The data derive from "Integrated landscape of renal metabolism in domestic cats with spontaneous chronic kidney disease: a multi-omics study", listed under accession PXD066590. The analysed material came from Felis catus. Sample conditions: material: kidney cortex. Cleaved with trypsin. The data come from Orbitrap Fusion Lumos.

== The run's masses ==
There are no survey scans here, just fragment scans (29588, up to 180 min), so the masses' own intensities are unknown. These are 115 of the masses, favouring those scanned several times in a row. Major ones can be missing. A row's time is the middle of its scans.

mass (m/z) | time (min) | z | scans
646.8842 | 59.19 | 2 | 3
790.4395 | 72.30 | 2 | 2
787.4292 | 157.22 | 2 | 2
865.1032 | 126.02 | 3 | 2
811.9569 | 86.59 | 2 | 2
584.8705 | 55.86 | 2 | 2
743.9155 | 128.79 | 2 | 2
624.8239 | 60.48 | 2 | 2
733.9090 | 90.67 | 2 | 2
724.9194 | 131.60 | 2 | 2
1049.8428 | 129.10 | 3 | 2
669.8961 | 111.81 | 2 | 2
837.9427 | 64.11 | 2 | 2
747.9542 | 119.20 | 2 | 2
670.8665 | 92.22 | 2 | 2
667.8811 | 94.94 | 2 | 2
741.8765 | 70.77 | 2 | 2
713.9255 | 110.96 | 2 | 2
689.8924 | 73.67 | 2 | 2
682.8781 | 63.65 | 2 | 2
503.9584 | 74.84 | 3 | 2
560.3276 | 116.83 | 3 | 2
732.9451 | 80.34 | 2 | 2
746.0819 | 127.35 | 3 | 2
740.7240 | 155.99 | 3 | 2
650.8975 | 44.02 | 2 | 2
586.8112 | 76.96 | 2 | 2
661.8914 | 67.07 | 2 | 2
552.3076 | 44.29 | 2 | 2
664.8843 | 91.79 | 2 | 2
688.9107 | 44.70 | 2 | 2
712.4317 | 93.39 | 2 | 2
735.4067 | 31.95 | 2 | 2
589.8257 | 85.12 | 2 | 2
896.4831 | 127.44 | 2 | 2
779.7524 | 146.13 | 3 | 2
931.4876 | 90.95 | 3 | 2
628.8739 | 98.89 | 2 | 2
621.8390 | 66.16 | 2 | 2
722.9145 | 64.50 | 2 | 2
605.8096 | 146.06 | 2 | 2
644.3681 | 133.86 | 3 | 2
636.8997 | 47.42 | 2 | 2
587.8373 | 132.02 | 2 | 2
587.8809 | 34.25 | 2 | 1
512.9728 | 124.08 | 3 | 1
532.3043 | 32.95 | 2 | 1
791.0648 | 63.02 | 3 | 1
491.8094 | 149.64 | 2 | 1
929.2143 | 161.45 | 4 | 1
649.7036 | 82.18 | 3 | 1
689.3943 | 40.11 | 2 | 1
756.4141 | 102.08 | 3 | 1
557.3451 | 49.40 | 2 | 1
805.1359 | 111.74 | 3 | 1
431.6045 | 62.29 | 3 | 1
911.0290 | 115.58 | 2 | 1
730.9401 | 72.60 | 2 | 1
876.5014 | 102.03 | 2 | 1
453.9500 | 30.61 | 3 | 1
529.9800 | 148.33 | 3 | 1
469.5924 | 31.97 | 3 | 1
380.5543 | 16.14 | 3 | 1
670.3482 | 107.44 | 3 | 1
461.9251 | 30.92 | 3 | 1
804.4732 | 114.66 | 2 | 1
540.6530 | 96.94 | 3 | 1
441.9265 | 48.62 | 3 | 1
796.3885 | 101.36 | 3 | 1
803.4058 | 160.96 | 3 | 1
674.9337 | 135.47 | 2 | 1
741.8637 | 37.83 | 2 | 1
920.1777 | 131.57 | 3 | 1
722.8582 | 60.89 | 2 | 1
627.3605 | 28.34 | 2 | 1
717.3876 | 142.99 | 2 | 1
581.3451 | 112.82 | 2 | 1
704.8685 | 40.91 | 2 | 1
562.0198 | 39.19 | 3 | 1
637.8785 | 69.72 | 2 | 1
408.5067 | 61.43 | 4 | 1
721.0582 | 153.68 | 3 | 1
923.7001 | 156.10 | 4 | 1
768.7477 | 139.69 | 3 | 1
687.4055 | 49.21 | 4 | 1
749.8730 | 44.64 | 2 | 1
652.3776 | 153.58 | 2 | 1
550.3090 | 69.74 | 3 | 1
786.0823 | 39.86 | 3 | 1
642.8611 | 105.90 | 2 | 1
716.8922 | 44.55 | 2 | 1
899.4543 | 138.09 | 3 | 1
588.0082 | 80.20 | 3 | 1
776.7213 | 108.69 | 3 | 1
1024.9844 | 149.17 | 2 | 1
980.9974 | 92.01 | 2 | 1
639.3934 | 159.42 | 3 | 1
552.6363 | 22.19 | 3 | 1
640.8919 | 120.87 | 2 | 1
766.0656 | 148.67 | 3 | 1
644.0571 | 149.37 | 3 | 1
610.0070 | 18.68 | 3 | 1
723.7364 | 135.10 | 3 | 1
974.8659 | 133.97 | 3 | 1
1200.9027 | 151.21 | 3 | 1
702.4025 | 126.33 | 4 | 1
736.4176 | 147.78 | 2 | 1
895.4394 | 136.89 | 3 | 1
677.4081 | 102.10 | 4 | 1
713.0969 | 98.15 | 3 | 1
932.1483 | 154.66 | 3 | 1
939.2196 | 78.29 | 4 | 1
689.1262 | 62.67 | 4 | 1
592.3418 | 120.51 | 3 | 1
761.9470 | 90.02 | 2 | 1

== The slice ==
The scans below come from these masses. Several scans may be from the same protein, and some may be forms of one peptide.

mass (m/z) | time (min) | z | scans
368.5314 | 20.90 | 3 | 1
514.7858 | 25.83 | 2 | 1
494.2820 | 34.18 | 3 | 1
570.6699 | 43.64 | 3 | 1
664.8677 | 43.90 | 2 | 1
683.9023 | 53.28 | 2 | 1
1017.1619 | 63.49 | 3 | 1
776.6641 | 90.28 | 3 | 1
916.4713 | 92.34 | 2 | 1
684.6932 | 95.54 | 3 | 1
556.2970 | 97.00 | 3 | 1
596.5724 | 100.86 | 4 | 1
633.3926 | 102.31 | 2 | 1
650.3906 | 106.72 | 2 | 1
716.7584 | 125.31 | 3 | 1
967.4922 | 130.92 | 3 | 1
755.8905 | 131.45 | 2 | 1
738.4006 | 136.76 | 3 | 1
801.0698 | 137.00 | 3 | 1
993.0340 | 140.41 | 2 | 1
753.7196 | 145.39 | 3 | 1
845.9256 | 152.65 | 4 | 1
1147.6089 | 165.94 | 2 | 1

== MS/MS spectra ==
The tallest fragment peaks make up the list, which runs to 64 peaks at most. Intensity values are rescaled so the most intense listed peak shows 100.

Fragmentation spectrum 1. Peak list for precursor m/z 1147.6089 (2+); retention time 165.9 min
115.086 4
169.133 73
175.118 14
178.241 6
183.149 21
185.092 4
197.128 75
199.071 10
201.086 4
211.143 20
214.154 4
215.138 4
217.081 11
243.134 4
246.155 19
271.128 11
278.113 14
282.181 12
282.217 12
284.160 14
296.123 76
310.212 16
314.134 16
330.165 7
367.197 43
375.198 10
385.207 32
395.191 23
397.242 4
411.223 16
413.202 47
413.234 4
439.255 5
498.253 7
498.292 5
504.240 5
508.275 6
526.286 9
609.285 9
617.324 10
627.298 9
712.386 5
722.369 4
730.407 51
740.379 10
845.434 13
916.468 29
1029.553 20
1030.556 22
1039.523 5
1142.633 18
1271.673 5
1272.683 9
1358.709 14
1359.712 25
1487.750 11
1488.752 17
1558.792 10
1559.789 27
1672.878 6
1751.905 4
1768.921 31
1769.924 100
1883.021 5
Assignments: 175.118 (y(1)+); 246.155 (y(2)+); 375.198 (y(3)+); 504.240 (y(4)+); 617.324 (y(5)+); 730.407 (y(6)+); 845.434 (y(7)+); 916.468 (y(8)+); 1029.553 (y(9)+); 1142.633 (y(10)+); 1271.673 (y(11)+); 1358.709 (y(12)+); 1487.750 (y(13)+); 1558.792 (y(14)+); 1768.921 (y(16)+); 217.081 (b(2)+); 314.134 (b(3)+); 413.202 (b(4)+); 526.286 (b(5)+); 1751.905 (y(16)-NH3+); 1030.556 (y(19)-H2O++); 199.071 (b(2)-H2O+); 296.123 (b(3)-H2O+); 395.191 (b(4)-H2O+); 508.275 (b(5)-H2O+); 385.207 (a(4)+); 498.292 (a(5)+); 169.133 (internal PV-CO); 183.149 (internal IP-CO); 185.092 (internal SP); 197.128 (internal PV); 201.086 (internal AE); 211.143 (internal IP); 215.138 (internal EL-CO); 243.134 (internal EL); 282.181 (internal PLA); 284.160 (internal SPV); 310.212 (internal PVI); 330.165 (internal SEL); 397.242 (internal SPVI); 411.223 (internal PLAE); 498.253 (internal PLAES); 627.298 (internal PLAESE); 1488.752 (y(13)+ isotope)
Candidate peptides:
  ESPVIPLAESELLADILEEAR	99%
From: Trans-1,2-dihydrobenzene-1,2-diol dehydrogenase (BAX, A0ABI7Y8B6)

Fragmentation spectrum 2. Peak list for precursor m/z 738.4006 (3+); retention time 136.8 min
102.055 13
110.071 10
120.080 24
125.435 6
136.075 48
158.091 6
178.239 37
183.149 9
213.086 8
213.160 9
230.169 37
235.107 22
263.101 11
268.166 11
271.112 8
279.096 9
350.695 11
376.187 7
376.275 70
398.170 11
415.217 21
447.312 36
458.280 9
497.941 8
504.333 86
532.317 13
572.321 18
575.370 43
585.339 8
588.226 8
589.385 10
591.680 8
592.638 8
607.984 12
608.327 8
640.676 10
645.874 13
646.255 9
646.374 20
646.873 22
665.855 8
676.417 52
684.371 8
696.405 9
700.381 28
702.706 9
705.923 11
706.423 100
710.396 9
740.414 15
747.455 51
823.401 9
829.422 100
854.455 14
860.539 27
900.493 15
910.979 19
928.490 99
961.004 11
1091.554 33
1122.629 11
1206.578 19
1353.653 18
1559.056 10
Assignments: 376.275 (y(1)+); 447.312 (y(2)+); 504.333 (y(3)+); 575.370 (y(4)+); 676.417 (y(5)+); 747.455 (y(6)+); 860.539 (y(7)+); 1122.629 (y(9)+); 458.280 (b(2)+); 572.321 (b(3)+); 700.381 (b(4)+); 829.422 (b(5)+); 928.490 (b(6)+); 1091.554 (b(7)+); 1206.578 (b(8)+); 1353.653 (b(9)+); 684.371 (y(11)-NH3++); 900.493 (a(6)+); 235.107 (internal N(deam)F-CO); 263.101 (internal N(deam)F); 279.096 (internal YN(deam)); 376.187 (internal N(deam)FL); 102.055 (imm E); 120.080 (imm F); 136.075 (imm Y); 230.169 (intact tag)
Candidate peptides:
  (tmt)-DINQEVYN(deam)FLATAGAK(tmt)	99%
From: Aconitate hydratase, mitochondrial (ACO2, A0ABI8ADN6)

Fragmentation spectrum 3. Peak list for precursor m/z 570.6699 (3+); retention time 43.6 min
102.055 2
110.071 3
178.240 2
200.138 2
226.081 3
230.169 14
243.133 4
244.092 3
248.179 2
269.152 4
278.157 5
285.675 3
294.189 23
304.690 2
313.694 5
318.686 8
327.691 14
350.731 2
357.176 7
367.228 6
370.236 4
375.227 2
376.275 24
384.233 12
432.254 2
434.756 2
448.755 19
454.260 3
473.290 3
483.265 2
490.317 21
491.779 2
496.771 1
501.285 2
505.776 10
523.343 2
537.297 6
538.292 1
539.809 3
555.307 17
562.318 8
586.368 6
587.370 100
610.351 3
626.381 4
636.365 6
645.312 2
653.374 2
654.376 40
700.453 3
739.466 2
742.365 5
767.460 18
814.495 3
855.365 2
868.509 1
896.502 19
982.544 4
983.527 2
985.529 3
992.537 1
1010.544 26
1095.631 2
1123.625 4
Assignments: 376.275 (y(1)+); 490.317 (y(2)+); 587.370 (y(3)+); 294.189 (y(3)++); 700.453 (y(4)+); 350.731 (y(4)++); 814.495 (y(5)+); 367.228 (b(1)+); 454.260 (b(2)+); 555.307 (b(3)+); 278.157 (b(3)++); 654.376 (b(4)+); 327.691 (b(4)++); 767.460 (b(5)+); 384.233 (b(5)++); 896.502 (b(6)+); 448.755 (b(6)++); 1010.544 (b(7)+); 505.776 (b(7)++); 1123.625 (b(8)+); 562.318 (b(8)++); 473.290 (y(2)-NH3+); 285.675 (y(3)-NH3++); 537.297 (b(3)-H2O+); 269.152 (b(3)-H2O++); 636.365 (b(4)-H2O+); 318.686 (b(4)-H2O++); 375.227 (b(5)-H2O++); 992.537 (b(7)-H2O+); 496.771 (b(7)-H2O++); 626.381 (a(4)+); 739.466 (a(5)+); 868.509 (a(6)+); 982.544 (a(7)+); 1095.631 (a(8)+); 226.081 (internal EN-H2O); 243.133 (internal LE); 244.092 (internal EN); 357.176 (internal LEN); 102.055 (imm E); 110.071 (imm H); 230.169 (intact tag)
Candidate peptides:
  (tmt)-HSTVLENLPNK(tmt)	99%
From: Serotransferrin (TF, A0ABI7XZV6)

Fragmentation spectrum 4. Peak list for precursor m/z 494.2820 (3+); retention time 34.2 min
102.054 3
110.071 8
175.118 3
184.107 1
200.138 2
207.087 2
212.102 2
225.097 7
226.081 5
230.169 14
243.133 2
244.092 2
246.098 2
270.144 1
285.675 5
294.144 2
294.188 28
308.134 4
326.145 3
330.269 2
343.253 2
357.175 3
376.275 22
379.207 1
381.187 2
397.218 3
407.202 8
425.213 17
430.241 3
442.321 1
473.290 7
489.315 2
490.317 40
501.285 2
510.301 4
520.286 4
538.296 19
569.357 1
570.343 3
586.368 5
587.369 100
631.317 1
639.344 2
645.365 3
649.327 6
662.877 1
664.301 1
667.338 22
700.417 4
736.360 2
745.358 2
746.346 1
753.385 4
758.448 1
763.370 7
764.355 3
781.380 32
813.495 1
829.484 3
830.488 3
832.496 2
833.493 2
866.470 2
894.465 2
Compared with scan 3, the neutral mass is about 229.16 Da lighter. Recurring here: scan 3's y(1)+, y(2)+, y(3)+ and y(3)++. Moved by the same mass: that scan's b(2)+ to 225.097, b(3)+ to 326.145, b(4)+ to 425.213, b(5)+ to 538.296, b(6)+ to 667.338.
Assignments: 376.275 (y(1)+); 490.317 (y(2)+); 587.369 (y(3)+); 294.188 (y(3)++); 225.097 (b(2)+); 326.145 (b(3)+); 425.213 (b(4)+); 538.296 (b(5)+); 667.338 (b(6)+); 781.380 (b(7)+); 894.465 (b(8)+); 473.290 (y(2)-NH3+); 569.357 (y(3)-H2O+); 570.343 (y(3)-NH3+); 285.675 (y(3)-NH3++); 207.087 (b(2)-H2O+); 308.134 (b(3)-H2O+); 407.202 (b(4)-H2O+); 520.286 (b(5)-H2O+); 649.327 (b(6)-H2O+); 763.370 (b(7)-H2O+); 764.355 (b(7)-NH3+); 397.218 (a(4)+); 510.301 (a(5)+); 639.344 (a(6)+); 753.385 (a(7)+); 866.470 (a(8)+); 184.107 (internal PN-CO); 212.102 (internal PN); 226.081 (internal EN-H2O); 243.133 (internal LE); 244.092 (internal EN); 357.175 (internal LEN); 102.054 (imm E); 110.071 (imm H); 230.169 (intact tag)
Candidate peptides:
  HSTVLENLPNK(tmt)	99%
From: Serotransferrin (TF, A0ABI7XZV6)

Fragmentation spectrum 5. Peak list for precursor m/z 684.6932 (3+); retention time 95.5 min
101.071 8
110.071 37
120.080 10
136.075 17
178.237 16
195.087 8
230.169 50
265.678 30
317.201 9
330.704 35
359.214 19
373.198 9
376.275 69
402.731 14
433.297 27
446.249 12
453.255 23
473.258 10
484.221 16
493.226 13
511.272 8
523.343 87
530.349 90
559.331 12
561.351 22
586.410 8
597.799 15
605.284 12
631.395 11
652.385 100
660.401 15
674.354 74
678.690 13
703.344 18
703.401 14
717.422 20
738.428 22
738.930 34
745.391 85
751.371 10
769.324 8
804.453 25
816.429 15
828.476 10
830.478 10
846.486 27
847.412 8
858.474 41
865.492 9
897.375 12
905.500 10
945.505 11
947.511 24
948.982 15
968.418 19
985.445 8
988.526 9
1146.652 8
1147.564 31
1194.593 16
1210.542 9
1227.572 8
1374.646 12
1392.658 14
Assignments: 376.275 (y(1)+); 523.343 (y(2)+); 660.401 (y(3)+); 330.704 (y(3)++); 717.422 (y(4)+); 359.214 (y(4)++); 804.453 (y(5)+); 402.731 (y(5)++); 905.500 (y(6)+); 453.255 (y(6)++); 1194.593 (y(9)+); 597.799 (y(9)++); 317.201 (b(1)+); 559.331 (b(3)+); 674.354 (b(4)+); 745.391 (b(5)+); 858.474 (b(6)+); 945.505 (b(7)+); 1147.564 (b(9)+); 1392.658 (b(12)+); 1374.646 (b(12)-H2O+); 830.478 (a(6)+); 678.690 (prec-H2O+++); 195.087 (internal GH); 110.071 (imm H); 120.080 (imm F); 230.169 (intact tag)
Candidate peptides:
  (tmt)-SLEDALSSDTSGHFK(tmt)	99%
From: Annexin (ANXA6, A0ABI7Y8N5)

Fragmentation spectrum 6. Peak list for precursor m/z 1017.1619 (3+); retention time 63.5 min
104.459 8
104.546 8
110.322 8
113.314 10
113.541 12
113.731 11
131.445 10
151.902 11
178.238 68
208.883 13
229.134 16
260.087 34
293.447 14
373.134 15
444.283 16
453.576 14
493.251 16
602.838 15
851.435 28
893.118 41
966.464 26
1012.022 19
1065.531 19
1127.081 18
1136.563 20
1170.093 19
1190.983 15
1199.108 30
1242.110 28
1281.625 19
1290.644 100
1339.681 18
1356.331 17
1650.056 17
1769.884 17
Assignments: 851.435 (y(8)+); 966.464 (y(9)+); 1065.531 (y(10)+); 1136.563 (y(11)+); 1769.884 (y(17)+); 1012.022 (y(19)++); 1170.093 (y(23)++); 1242.110 (y(25)++); 1290.644 (y(26)++); 373.134 (b(4)+); 260.087 (internal SDG)
Candidate peptides:
  (ac)-ASDGPPSGSSAAPRPLHSAQAVDVASASNFR	90%
From: Peptidase M1 leukotriene A4 hydrolase/aminopeptidase C-terminal domain-containing protein (RNPEP, A0ABI7YND1)

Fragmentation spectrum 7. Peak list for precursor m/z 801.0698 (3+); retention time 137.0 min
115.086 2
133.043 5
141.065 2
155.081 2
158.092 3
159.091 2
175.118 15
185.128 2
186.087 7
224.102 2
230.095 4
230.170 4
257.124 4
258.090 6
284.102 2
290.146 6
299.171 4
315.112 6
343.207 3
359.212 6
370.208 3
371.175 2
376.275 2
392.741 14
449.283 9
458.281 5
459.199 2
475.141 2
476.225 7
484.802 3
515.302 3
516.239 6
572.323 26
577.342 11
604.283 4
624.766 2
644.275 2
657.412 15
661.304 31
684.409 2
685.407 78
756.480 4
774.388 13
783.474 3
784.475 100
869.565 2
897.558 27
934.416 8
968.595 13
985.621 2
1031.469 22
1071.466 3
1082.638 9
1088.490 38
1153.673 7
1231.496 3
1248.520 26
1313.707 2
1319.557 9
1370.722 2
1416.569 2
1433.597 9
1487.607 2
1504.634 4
Assignments: 175.118 (y(1)+); 290.146 (y(2)+); 476.225 (y(3)+); 604.283 (y(4)+); 661.304 (y(5)+); 774.388 (y(6)+); 934.416 (y(7)+); 1031.469 (y(8)+); 516.239 (y(8)++); 1088.490 (y(9)+); 1248.520 (y(10)+); 624.766 (y(10)++); 1319.557 (y(11)+); 1433.597 (y(12)+); 1504.634 (y(13)+); 359.212 (b(1)+); 458.281 (b(2)+); 515.302 (b(3)+); 572.323 (b(4)+); 685.407 (b(5)+); 784.475 (b(6)+); 897.558 (b(7)+); 968.595 (b(8)+); 1082.638 (b(9)+); 1153.673 (b(10)+); 1313.707 (b(11)+); 1370.722 (b(12)+); 158.092 (y(1)-NH3+); 459.199 (y(3)-NH3+); 644.275 (y(5)-NH3+); 1071.466 (y(9)-NH3+); 1231.496 (y(10)-NH3+); 1416.569 (y(12)-NH3+); 1487.607 (y(13)-NH3+); 657.412 (a(5)+); 756.480 (a(6)+); 869.565 (a(7)+); 155.081 (internal GP); 185.128 (internal LA); 186.087 (internal AN); 230.095 (internal PC(cam)-CO); 257.124 (internal ANA); 258.090 (internal PC(cam)); 299.171 (internal LAN); 315.112 (internal C(cam)GP); 370.208 (internal LANA); 371.175 (internal PC(cam)I); 475.141 (internal C(cam)GPC(cam)); 133.043 (imm C(cam)); 159.091 (imm W); 230.170 (intact tag)
Candidate peptides:
  (tmt)-EVGGIVLANAC(cam)GPC(cam)IGQWDR	99%
From: Aconitate hydratase, mitochondrial (ACO2, A0ABI8ADN6)

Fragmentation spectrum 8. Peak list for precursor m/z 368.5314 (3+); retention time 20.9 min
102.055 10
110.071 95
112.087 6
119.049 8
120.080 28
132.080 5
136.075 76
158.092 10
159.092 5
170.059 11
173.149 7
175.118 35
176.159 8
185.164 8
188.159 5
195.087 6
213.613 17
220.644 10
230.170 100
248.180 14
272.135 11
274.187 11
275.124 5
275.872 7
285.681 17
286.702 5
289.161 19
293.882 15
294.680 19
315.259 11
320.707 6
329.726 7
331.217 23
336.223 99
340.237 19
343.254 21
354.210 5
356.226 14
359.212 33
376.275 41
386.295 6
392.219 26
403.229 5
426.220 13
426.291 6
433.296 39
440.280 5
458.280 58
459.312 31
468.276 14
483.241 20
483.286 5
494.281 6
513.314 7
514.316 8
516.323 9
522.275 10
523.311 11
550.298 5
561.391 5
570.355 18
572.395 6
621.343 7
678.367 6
Assignments: 175.118 (y(1)+); 289.161 (y(2)+); 426.220 (y(3)+); 213.613 (y(3)++); 483.241 (y(4)+); 343.254 (b(1)+); 458.280 (b(2)+); 621.343 (b(3)+); 678.367 (b(4)+); 158.092 (y(1)-NH3+); 272.135 (y(2)-NH3+); 315.259 (a(1)+); 110.071 (imm H); 112.087 (imm R-NH3); 136.075 (imm Y); 230.170 (intact tag)
Candidate peptides:
  (tmt)-IDYGHNR	99%
From: Beta-galactosidase (GLB1, O19015)

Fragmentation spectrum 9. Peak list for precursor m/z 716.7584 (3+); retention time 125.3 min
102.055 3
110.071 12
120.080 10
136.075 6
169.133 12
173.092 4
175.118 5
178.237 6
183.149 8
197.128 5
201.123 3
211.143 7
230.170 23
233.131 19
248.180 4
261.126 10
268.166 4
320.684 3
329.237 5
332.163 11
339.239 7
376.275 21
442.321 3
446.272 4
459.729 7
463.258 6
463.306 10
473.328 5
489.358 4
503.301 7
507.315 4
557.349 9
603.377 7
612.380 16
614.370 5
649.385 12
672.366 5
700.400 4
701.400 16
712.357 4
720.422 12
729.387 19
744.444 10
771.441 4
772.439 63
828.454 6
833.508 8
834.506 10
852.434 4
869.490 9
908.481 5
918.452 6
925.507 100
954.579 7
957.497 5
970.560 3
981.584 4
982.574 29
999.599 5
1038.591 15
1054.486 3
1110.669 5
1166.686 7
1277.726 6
Assignments: -
Candidate peptides: not identified

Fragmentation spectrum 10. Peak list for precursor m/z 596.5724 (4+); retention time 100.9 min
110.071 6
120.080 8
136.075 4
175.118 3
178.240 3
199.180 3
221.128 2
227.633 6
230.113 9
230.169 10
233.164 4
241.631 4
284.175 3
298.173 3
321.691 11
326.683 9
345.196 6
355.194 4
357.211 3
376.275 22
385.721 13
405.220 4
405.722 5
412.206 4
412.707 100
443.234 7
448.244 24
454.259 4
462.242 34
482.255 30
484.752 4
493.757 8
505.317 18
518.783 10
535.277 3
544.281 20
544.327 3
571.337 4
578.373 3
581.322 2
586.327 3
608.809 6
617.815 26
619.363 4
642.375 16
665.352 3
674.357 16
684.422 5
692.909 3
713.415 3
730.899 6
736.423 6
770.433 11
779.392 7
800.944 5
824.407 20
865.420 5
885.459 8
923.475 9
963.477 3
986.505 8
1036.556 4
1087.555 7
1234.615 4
Assignments: 376.275 (y(1)+); 505.317 (y(2)+); 642.375 (y(3)+); 321.691 (y(3)++); 713.415 (y(4)+); 357.211 (y(4)++); 770.433 (y(5)+); 385.721 (y(5)++); 885.459 (y(6)+); 443.234 (y(6)++); 986.505 (y(7)+); 493.757 (y(7)++); 1087.555 (y(8)+); 544.281 (y(8)++); 1234.615 (y(9)+); 617.815 (y(9)++); 674.357 (y(10)++); 730.899 (y(11)++); 345.196 (b(1)+); 482.255 (b(2)+); 241.631 (b(2)++); 298.173 (b(3)++); 326.683 (b(4)++); 355.194 (b(5)++); 824.407 (b(6)+); 412.707 (b(6)++); 923.475 (b(7)+); 462.242 (b(7)++); 1036.556 (b(8)+); 518.783 (b(8)++); 484.752 (y(7)-H2O++); 535.277 (y(8)-H2O++); 608.809 (y(9)-H2O++); 665.352 (y(10)-H2O++); 454.259 (a(2)+); 110.071 (imm H); 120.080 (imm F); 230.169 (intact tag)
Candidate peptides:
  (tmt)-DHLGGDVLLFTTDGAHEK(tmt)	99%
From: Beta-galactosidase (GLB1, O19015)

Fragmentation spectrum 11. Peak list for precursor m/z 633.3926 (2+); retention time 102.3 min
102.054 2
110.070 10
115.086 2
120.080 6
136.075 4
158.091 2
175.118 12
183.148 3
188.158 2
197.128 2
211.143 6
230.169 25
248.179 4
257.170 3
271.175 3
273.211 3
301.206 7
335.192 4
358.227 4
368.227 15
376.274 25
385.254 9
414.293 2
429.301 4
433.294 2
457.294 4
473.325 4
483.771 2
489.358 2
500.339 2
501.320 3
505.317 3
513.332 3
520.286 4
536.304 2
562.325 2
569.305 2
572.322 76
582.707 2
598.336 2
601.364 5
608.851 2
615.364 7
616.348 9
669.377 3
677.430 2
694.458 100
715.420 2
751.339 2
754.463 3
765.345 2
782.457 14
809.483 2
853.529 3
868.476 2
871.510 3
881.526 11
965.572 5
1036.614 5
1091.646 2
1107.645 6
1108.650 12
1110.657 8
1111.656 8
Assignments: 175.118 (y(1)+); 385.254 (y(3)+); 694.458 (y(6)+); 809.483 (y(7)+); 965.572 (y(9)+); 301.206 (b(1)+); 358.227 (b(2)+); 457.294 (b(3)+); 572.322 (b(4)+); 669.377 (b(5)+); 782.457 (b(6)+); 881.526 (b(7)+); 158.091 (y(1)-NH3+); 271.175 (y(2)-NH3+); 368.227 (y(3)-NH3+); 677.430 (y(6)-NH3+); 273.211 (a(1)+); 429.301 (a(3)+); 754.463 (a(6)+); 853.529 (a(7)+); 183.148 (internal PL-CO); 197.128 (internal VP); 211.143 (internal PL); 230.169 (intact tag)
Candidate peptides:
  (tmt)-AGVDPLVPLR	99%
From: N-acetyl-D-glucosamine kinase (NAGK, A0ABI7XPT4)

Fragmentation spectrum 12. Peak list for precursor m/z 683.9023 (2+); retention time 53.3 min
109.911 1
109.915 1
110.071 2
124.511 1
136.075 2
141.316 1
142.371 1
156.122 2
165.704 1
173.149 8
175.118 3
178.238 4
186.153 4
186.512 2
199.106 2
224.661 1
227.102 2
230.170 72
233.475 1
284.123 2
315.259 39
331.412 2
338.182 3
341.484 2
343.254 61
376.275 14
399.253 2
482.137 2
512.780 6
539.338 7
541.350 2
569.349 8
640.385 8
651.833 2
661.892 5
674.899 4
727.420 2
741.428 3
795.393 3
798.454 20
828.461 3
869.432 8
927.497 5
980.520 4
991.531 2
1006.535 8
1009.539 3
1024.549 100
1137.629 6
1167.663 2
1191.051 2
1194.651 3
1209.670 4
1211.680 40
Assignments: 376.275 (y(1)+); 539.338 (y(2)+); 640.385 (y(3)+); 741.428 (y(4)+); 798.454 (y(5)+); 927.497 (y(6)+); 1024.549 (y(7)+); 512.780 (y(7)++); 343.254 (b(1)+); 569.349 (b(3)+); 727.420 (b(5)+); 828.461 (b(6)+); 991.531 (b(7)+); 1006.535 (y(7)-H2O+); 315.259 (a(1)+); 541.350 (a(3)+); 674.899 (prec-H2O++); 199.106 (internal PE-CO); 227.102 (internal PE); 284.123 (internal PEG); 136.075 (imm Y); 230.170 (intact tag)
Candidate peptides:
  (tmt)-LPEGTTYK(tmt)	99%
From: Serotransferrin (TF, A0ABI7XZV6)

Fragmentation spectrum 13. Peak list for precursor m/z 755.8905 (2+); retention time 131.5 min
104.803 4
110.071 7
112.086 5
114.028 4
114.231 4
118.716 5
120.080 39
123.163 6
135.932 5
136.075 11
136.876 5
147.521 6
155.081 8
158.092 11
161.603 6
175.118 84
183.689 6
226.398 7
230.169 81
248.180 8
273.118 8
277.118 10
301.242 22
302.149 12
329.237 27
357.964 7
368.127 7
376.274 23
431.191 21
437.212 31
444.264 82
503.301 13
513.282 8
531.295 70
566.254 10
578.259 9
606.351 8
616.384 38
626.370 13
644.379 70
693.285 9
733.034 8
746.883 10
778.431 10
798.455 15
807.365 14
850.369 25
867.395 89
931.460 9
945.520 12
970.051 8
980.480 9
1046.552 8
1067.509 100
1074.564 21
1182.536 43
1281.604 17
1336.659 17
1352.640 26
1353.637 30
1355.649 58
Assignments: 175.118 (y(1)+); 437.212 (y(3)+); 566.254 (y(4)+); 867.395 (y(7)+); 980.480 (y(8)+); 1067.509 (y(9)+); 1182.536 (y(10)+); 329.237 (b(1)+); 444.264 (b(2)+); 531.295 (b(3)+); 644.379 (b(4)+); 798.455 (b(6)+); 945.520 (b(7)+); 1074.564 (b(8)+); 1336.659 (b(10)+); 158.092 (y(1)-NH3+); 273.118 (y(2)-NH3+); 850.369 (y(7)-NH3+); 513.282 (b(3)-H2O+); 626.370 (b(4)-H2O+); 301.242 (a(1)+); 503.301 (a(3)+); 616.384 (a(4)+); 746.883 (prec-H2O++); 155.081 (internal PG); 277.118 (internal FE); 302.149 (internal PGF); 431.191 (internal PGFE); 578.259 (internal PGFEF); 693.285 (internal PGFEFD); 112.086 (imm R-NH3); 120.080 (imm F); 230.169 (intact tag)
Candidate peptides:
  (tmt)-VDSIPGFEFDR	99%
From: Peptidase M1 leukotriene A4 hydrolase/aminopeptidase C-terminal domain-containing protein (RNPEP, A0ABI7YND1)

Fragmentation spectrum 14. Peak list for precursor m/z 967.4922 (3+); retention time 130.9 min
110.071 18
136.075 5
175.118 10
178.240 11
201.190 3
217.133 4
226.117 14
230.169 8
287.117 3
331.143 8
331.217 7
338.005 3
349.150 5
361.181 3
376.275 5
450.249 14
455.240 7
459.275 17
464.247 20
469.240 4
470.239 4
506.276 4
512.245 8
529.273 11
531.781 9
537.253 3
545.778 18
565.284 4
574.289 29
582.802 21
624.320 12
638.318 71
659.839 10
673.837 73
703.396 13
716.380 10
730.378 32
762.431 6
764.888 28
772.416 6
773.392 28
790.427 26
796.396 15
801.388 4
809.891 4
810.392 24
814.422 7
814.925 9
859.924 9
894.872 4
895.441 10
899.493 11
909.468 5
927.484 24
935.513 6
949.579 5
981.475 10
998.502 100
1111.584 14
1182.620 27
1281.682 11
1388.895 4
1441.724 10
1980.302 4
Assignments: 175.118 (y(1)+); 361.181 (y(3)+); 529.273 (y(5)+); 773.392 (y(7)+); 998.502 (y(9)+); 1111.584 (y(10)+); 1182.620 (y(11)+); 1281.682 (y(12)+); 1441.724 (y(13)+); 331.217 (b(1)+); 459.275 (b(2)+); 703.396 (b(4)+); 790.427 (b(5)+); 927.484 (b(6)+); 464.247 (b(6)++); 545.778 (b(7)++); 574.289 (b(8)++); 638.318 (b(9)++); 673.837 (b(10)++); 730.378 (b(11)++); 810.392 (b(12)++); 859.924 (b(13)++); 895.441 (b(14)++); 512.245 (y(5)-NH3+); 981.475 (y(9)-NH3+); 772.416 (b(5)-H2O+); 909.468 (b(6)-H2O+); 455.240 (b(6)-H2O++); 565.284 (b(8)-H2O++); 801.388 (b(12)-H2O++); 762.431 (a(5)+); 899.493 (a(6)+); 226.117 (internal QP); 331.143 (internal C(cam)VA); 349.150 (internal YGQ); 470.239 (internal PQPF); 110.071 (imm H); 136.075 (imm Y); 230.169 (intact tag)
Candidate peptides:
  (tmt)-TQPFSHYGQALC(cam)VALPQPFPAGER	99%
From: Peptidase M1 leukotriene A4 hydrolase/aminopeptidase C-terminal domain-containing protein (RNPEP, A0ABI7YND1)

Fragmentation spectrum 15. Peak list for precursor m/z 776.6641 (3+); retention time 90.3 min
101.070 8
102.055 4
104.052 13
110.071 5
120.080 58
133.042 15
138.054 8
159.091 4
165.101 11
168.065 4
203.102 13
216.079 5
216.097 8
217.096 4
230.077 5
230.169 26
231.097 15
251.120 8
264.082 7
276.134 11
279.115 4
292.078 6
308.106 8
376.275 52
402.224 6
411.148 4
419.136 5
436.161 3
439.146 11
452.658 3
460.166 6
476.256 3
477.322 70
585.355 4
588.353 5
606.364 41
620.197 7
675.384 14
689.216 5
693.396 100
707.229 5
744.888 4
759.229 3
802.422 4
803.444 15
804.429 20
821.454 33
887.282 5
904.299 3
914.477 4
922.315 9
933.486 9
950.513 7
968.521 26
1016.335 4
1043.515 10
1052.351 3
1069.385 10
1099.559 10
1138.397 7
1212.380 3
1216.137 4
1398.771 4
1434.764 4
Assignments: 376.275 (y(1)+); 477.322 (y(2)+); 606.364 (y(3)+); 693.396 (y(4)+); 821.454 (y(5)+); 968.521 (y(6)+); 1099.559 (y(7)+); 231.097 (b(2)+); 460.166 (b(4)+); 620.197 (b(5)+); 707.229 (b(6)+); 922.315 (b(8)+); 1069.385 (b(9)+); 588.353 (y(3)-H2O+); 675.384 (y(4)-H2O+); 803.444 (y(5)-H2O+); 804.429 (y(5)-NH3+); 402.224 (y(5)-H2O++); 950.513 (y(6)-H2O+); 476.256 (y(6)-NH3++); 689.216 (b(6)-H2O+); 904.299 (b(8)-H2O+); 1052.351 (b(9)-NH3+); 1212.380 (b(10)-NH3+); 203.102 (a(2)+); 216.097 (internal SQ); 230.077 (internal ND); 251.120 (internal MF-CO); 264.082 (internal C(cam)M-CO); 276.134 (internal QF); 279.115 (internal MF); 292.078 (internal C(cam)M); 308.106 (internal FC(cam)); 436.161 (internal QFC(cam)); 439.146 (internal FC(cam)M); 101.070 (imm Q); 102.055 (imm E); 104.052 (imm M); 120.080 (imm F); 133.042 (imm C(cam)); 230.169 (intact tag)
Candidate peptides:
  TENDC(cam)SSQFC(cam)MFQSETK(tmt)	99%
From: Serotransferrin (TF, A0ABI7XZV6)

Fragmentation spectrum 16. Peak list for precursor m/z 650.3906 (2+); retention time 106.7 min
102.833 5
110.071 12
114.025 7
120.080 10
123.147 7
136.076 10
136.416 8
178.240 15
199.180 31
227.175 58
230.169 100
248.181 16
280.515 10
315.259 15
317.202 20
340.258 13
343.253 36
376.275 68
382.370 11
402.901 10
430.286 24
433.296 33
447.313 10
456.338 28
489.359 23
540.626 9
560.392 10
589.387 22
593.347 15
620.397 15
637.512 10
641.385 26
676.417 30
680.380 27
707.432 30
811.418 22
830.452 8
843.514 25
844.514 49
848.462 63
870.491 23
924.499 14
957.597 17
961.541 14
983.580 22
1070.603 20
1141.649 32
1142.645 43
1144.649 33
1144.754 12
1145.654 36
Assignments: 376.275 (y(1)+); 489.359 (y(2)+); 620.397 (y(3)+); 707.432 (y(4)+); 870.491 (y(5)+); 983.580 (y(6)+); 317.202 (b(1)+); 430.286 (b(2)+); 593.347 (b(3)+); 680.380 (b(4)+); 811.418 (b(5)+); 924.499 (b(6)+); 641.385 (prec-H2O++); 136.076 (imm Y); 230.169 (intact tag)
Candidate peptides:
  (tmt)-SLYSMIK(tmt)	99%
From: Annexin (ANXA6, A0ABI7Y8N5)

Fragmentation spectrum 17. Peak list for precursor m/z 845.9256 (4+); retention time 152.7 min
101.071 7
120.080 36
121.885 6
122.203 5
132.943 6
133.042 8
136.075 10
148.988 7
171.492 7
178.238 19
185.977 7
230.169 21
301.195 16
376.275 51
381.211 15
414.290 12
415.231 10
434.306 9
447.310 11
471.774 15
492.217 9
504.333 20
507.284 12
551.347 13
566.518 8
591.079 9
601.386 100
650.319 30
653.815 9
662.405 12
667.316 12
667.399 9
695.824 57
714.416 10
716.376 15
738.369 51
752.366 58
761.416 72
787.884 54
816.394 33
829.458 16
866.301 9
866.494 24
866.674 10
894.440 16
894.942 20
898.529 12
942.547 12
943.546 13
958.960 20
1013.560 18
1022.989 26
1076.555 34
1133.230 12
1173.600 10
Assignments: 376.275 (y(1)+); 504.333 (y(2)+); 601.386 (y(3)+); 301.195 (y(3)++); 761.416 (y(4)+); 381.211 (y(4)++); 1076.555 (y(7)+); 414.290 (b(2)+); 551.347 (b(3)+); 714.416 (b(4)+); 898.529 (b(6)+); 1013.560 (b(7)+); 507.284 (b(7)++); 1173.600 (b(8)+); 667.316 (b(9)++); 695.824 (b(10)++); 752.366 (b(11)++); 787.884 (b(12)++); 816.394 (b(13)++); 894.440 (b(15)++); 958.960 (b(16)++); 1022.989 (b(17)++); 101.071 (imm Q); 120.080 (imm F); 133.042 (imm C(cam)); 136.075 (imm Y); 230.169 (intact tag); 894.942 (b(15)++ isotope)
Candidate peptides:
  (tmt)-AIHYALDC(cam)C(cam)GLAGGVEQFISDIC(cam)PQK(tmt)	99%
From: CD9 antigen (CD9, P40239)

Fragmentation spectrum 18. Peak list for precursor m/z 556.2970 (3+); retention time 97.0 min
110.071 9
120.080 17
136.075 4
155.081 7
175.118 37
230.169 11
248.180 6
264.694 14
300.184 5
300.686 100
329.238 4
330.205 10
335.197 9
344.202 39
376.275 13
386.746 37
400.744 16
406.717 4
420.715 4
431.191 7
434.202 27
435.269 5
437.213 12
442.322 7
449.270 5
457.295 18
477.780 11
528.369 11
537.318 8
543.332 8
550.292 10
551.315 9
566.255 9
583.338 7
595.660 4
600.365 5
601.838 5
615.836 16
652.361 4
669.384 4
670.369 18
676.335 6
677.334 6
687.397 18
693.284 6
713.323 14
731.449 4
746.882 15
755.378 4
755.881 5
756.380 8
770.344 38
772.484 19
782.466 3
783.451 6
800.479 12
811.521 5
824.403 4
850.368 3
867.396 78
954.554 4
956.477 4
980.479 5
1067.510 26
Against scan 13, this peptide measures about 156.10 Da heavier. Shared peaks include that scan's y(1)+, y(3)+, y(4)+, y(7)+, y(8)+ and y(9)+. Moved by the same mass: that scan's b(2)+ to 600.365 (b(3)+ here), b(3)+ to 687.397 (b(4)+ here), b(4)+ to 800.479 (b(5)+ here), b(6)+ to 954.554 (b(7)+ here).
Assignments: 175.118 (y(1)+); 437.213 (y(3)+); 566.255 (y(4)+); 713.323 (y(5)+); 770.344 (y(6)+); 867.396 (y(7)+); 434.202 (y(7)++); 980.479 (y(8)+); 1067.510 (y(9)+); 600.365 (b(3)+); 300.686 (b(3)++); 687.397 (b(4)+); 344.202 (b(4)++); 800.479 (b(5)+); 400.744 (b(5)++); 449.270 (b(6)++); 954.554 (b(7)+); 477.780 (b(7)++); 551.315 (b(8)++); 615.836 (b(9)++); 746.882 (b(11)++); 850.368 (y(7)-NH3+); 583.338 (b(3)-NH3+); 669.384 (b(4)-H2O+); 670.369 (b(4)-NH3+); 335.197 (b(4)-H2O++); 782.466 (b(5)-H2O+); 783.451 (b(5)-NH3+); 772.484 (a(5)+); 550.292 (prec-H2O+++); 155.081 (internal PG); 431.191 (internal PGFE); 693.284 (internal PGFEFD); 120.080 (imm F); 230.169 (intact tag)
Candidate peptides:
  (tmt)-RVDSIPGFEFDR	99%
From: Peptidase M1 leukotriene A4 hydrolase/aminopeptidase C-terminal domain-containing protein (RNPEP, A0ABI7YND1)

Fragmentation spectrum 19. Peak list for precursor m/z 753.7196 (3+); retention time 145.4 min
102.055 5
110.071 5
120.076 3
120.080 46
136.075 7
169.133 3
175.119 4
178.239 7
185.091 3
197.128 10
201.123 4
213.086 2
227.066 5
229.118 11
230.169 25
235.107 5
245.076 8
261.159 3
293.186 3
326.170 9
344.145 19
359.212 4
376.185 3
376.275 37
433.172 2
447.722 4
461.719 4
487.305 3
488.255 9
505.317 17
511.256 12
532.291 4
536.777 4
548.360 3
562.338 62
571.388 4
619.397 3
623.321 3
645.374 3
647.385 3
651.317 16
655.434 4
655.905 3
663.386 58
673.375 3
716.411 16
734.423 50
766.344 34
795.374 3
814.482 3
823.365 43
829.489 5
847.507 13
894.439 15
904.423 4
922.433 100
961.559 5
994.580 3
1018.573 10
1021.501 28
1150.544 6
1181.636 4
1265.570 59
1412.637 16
Assignments: 376.275 (y(1)+); 505.317 (y(2)+); 562.338 (y(3)+); 663.386 (y(4)+); 734.423 (y(5)+); 847.507 (y(6)+); 994.580 (y(7)+); 359.212 (b(1)+); 488.255 (b(2)+); 651.317 (b(3)+); 766.344 (b(4)+); 823.365 (b(5)+); 922.433 (b(6)+); 1021.501 (b(7)+); 1150.544 (b(8)+); 1265.570 (b(9)+); 1412.637 (b(10)+); 487.305 (y(2)-H2O+); 645.374 (y(4)-H2O+); 716.411 (y(5)-H2O+); 829.489 (y(6)-H2O+); 904.423 (b(6)-H2O+); 623.321 (a(3)+); 795.374 (a(5)+); 894.439 (a(6)+); 201.123 (internal VE-CO); 227.066 (internal ED-H2O); 229.118 (internal VE); 245.076 (internal ED); 261.159 (internal FL); 344.145 (internal VED); 376.185 (internal DFL); 102.055 (imm E); 120.080 (imm F); 136.075 (imm Y); 230.169 (intact tag)
Candidate peptides:
  (tmt)-EEYN(deam)GVVEDFLATGEK(tmt)	99%
From: Peptidase M1 leukotriene A4 hydrolase/aminopeptidase C-terminal domain-containing protein (RNPEP, A0ABI7YND1)

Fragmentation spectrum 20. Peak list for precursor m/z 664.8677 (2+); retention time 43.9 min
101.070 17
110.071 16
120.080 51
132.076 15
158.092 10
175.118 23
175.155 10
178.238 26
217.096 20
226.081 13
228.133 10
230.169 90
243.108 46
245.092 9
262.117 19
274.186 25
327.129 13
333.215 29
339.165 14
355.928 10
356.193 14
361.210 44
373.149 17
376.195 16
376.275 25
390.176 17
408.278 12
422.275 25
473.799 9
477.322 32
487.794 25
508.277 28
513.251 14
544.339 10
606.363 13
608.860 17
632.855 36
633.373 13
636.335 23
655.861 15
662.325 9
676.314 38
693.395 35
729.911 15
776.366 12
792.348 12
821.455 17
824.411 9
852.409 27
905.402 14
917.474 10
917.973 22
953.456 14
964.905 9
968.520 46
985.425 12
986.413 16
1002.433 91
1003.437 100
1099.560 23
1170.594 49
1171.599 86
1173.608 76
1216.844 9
Against scan 15, the neutral mass is about 999.25 Da lighter. Shared peaks include scan 15's y(1)+, y(2)+, y(3)+, y(4)+, y(5)+ and y(6)+.
Assignments: 376.275 (y(1)+); 477.322 (y(2)+); 606.363 (y(3)+); 693.395 (y(4)+); 821.455 (y(5)+); 968.520 (y(6)+); 361.210 (b(1)+); 508.277 (b(2)+); 636.335 (b(3)+); 852.409 (b(5)+); 953.456 (b(6)+); 333.215 (a(1)+); 824.411 (a(5)+); 655.861 (prec-H2O++); 101.070 (imm Q); 120.080 (imm F); 230.169 (intact tag)
Candidate peptides:
  (tmt)-MFQSETK(tmt)	99%
From: Serotransferrin (TF, A0ABI7XZV6)

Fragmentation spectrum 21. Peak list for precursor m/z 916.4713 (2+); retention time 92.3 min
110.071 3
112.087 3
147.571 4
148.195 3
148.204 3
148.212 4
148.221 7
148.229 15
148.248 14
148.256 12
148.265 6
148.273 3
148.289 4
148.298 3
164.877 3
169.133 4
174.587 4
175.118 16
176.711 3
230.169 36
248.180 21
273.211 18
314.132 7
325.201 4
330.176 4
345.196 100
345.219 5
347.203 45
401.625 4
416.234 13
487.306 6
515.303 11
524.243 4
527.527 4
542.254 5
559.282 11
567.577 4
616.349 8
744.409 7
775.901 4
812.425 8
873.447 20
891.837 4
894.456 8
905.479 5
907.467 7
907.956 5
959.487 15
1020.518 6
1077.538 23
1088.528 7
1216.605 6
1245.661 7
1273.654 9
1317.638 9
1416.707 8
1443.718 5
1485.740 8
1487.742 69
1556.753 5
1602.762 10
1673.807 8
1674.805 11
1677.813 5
Assignments: 175.118 (y(1)+); 347.203 (y(3)+); 559.282 (y(5)+); 812.425 (y(8)+); 959.487 (y(9)+); 1088.528 (y(10)+); 1216.605 (y(11)+); 1317.638 (y(12)+); 1416.707 (y(13)+); 1487.742 (y(14)+); 345.196 (b(1)+); 416.234 (b(2)+); 515.303 (b(3)+); 616.349 (b(4)+); 744.409 (b(5)+); 873.447 (b(6)+); 1020.518 (b(7)+); 1077.538 (b(8)+); 1273.654 (b(10)+); 1485.740 (b(12)+); 330.176 (y(3)-NH3+); 542.254 (y(5)-NH3+); 487.306 (a(3)+); 1245.661 (a(10)+); 907.467 (prec-H2O++); 907.956 (prec-NH3++); 314.132 (internal PDT); 112.087 (imm R-NH3); 230.169 (intact tag)
Candidate peptides:
  (tmt)-N(deam)AVTQEFGPVPDTAR	99%
From: Aconitate hydratase, mitochondrial (ACO2, A0ABI8ADN6)

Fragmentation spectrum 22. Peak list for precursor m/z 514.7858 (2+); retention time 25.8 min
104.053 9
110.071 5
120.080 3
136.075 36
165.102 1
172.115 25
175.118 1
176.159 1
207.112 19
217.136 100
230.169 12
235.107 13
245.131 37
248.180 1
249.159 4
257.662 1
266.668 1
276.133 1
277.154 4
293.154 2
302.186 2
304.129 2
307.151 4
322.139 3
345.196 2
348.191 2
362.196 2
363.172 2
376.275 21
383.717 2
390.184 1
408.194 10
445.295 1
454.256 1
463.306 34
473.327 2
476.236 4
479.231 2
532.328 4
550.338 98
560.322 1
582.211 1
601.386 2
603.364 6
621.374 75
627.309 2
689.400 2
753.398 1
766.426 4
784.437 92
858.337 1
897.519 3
Assignments: 376.275 (y(1)+); 463.306 (y(2)+); 550.338 (y(3)+); 621.374 (y(4)+); 784.437 (y(5)+); 897.519 (y(6)+); 245.131 (b(2)+); 408.194 (b(3)+); 479.231 (b(4)+); 445.295 (y(2)-H2O+); 532.328 (y(3)-H2O+); 603.364 (y(4)-H2O+); 302.186 (y(4)-H2O++); 766.426 (y(5)-H2O+); 383.717 (y(5)-H2O++); 390.184 (b(3)-H2O+); 217.136 (a(2)+); 207.112 (internal YA-CO); 235.107 (internal YA); 249.159 (internal IY-CO); 277.154 (internal IY); 304.129 (internal YAS-H2O); 322.139 (internal YAS); 348.191 (internal IYA); 104.053 (imm M); 136.075 (imm Y); 230.169 (intact tag)
Candidate peptides:
  MIYASSK(tmt)	99%
From: ADF-H domain-containing protein (MANF, A0ABI7ZQ15)

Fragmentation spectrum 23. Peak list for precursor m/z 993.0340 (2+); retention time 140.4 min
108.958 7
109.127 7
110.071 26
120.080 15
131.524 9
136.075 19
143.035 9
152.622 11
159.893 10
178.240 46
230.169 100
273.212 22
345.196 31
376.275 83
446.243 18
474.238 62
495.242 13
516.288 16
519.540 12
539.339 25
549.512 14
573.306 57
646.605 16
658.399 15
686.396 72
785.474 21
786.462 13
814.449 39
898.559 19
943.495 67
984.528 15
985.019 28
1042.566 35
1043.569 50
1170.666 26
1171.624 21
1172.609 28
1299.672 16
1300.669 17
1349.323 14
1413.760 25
Assignments: 376.275 (y(1)+); 539.339 (y(2)+); 1171.624 (y(7)+); 345.196 (b(1)+); 474.238 (b(2)+); 573.306 (b(3)+); 686.396 (b(4)+); 814.449 (b(5)+); 943.495 (b(6)+); 1042.566 (b(7)+); 1299.672 (b(9)+); 446.243 (a(2)+); 658.399 (a(4)+); 984.528 (prec-NH3++); 120.080 (imm F); 136.075 (imm Y); 230.169 (intact tag); 1300.669 (b(9)+ isotope)
Candidate peptides:
  (tmt)-DEVIQEVQEFYK(tmt)	99%
From: CD9 antigen (CD9, P40239)

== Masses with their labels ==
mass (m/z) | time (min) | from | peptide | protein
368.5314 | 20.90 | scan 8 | (tmt)-IDYGHNR | GLB1
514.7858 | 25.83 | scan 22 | MIYASSK(tmt) | MANF
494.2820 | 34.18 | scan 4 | HSTVLENLPNK(tmt) | Serotransferrin (A0ABI7XZV6)
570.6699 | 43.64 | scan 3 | (tmt)-HSTVLENLPNK(tmt) | Serotransferrin (A0ABI7XZV6)
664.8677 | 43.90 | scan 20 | (tmt)-MFQSETK(tmt) | Serotransferrin (A0ABI7XZV6)
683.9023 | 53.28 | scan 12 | (tmt)-LPEGTTYK(tmt) | Serotransferrin (A0ABI7XZV6)
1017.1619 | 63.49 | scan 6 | (ac)-ASDGPPSGSSAAPRPLHSAQAVDVASASNFR | RNPEP
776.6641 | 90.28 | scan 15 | TENDC(cam)SSQFC(cam)MFQSETK(tmt) | Serotransferrin (A0ABI7XZV6)
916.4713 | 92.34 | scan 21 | (tmt)-N(deam)AVTQEFGPVPDTAR | ACO2
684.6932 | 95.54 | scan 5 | (tmt)-SLEDALSSDTSGHFK(tmt) | ANXA6
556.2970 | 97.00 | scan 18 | (tmt)-RVDSIPGFEFDR | RNPEP
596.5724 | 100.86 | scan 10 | (tmt)-DHLGGDVLLFTTDGAHEK(tmt) | GLB1
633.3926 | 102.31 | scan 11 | (tmt)-AGVDPLVPLR | NAGK
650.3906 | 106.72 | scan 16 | (tmt)-SLYSMIK(tmt) | ANXA6
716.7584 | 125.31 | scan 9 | unassigned | -
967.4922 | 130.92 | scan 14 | (tmt)-TQPFSHYGQALC(cam)VALPQPFPAGER | RNPEP
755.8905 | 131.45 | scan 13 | (tmt)-VDSIPGFEFDR | RNPEP
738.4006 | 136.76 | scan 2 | (tmt)-DINQEVYN(deam)FLATAGAK(tmt) | ACO2
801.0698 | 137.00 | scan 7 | (tmt)-EVGGIVLANAC(cam)GPC(cam)IGQWDR | ACO2
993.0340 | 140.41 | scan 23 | (tmt)-DEVIQEVQEFYK(tmt) | CD9
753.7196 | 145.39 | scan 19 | (tmt)-EEYN(deam)GVVEDFLATGEK(tmt) | RNPEP
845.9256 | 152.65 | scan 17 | (tmt)-AIHYALDC(cam)C(cam)GLAGGVEQFISDIC(cam)PQK(tmt) | CD9
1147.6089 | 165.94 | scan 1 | ESPVIPLAESELLADILEEAR | BAX

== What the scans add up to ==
- Scans 2, 7 and 21: 3 peptides of Aconitate hydratase, mitochondrial (ACO2, A0ABI8ADN6). These scans cover residues 152-167, 445-464 and 641-655 of its 788 residues.
- Scans 3, 4, 12, 15 and 20: 4 peptides of Serotransferrin (TF, A0ABI7XZV6). These scans cover residues 231-241, 640-656 and 670-677 of its 708 residues.
- Scans 5 and 16: 2 peptides of Annexin (ANXA6, A0ABI7Y8N5). These scans cover residues 367-373 and 551-565 of its 734 residues.
- Scans 6, 13, 14, 18 and 19: 5 peptides of Peptidase M1 leukotriene A4 hydrolase/aminopeptidase C-terminal domain-containing protein (RNPEP, A0ABI7YND1). These scans cover residues 2-32, 112-135, 261-276 and 470-481 of its 650 residues.
- Scans 8 and 10: 2 peptides of Beta-galactosidase (GLB1, O19015). These scans cover residues 35-41 and 210-227 of its 669 residues.
- Scans 17 and 23: 2 peptides of CD9 antigen (CD9, P40239). These scans cover residues 113-124 and 143-168 of its 226 residues.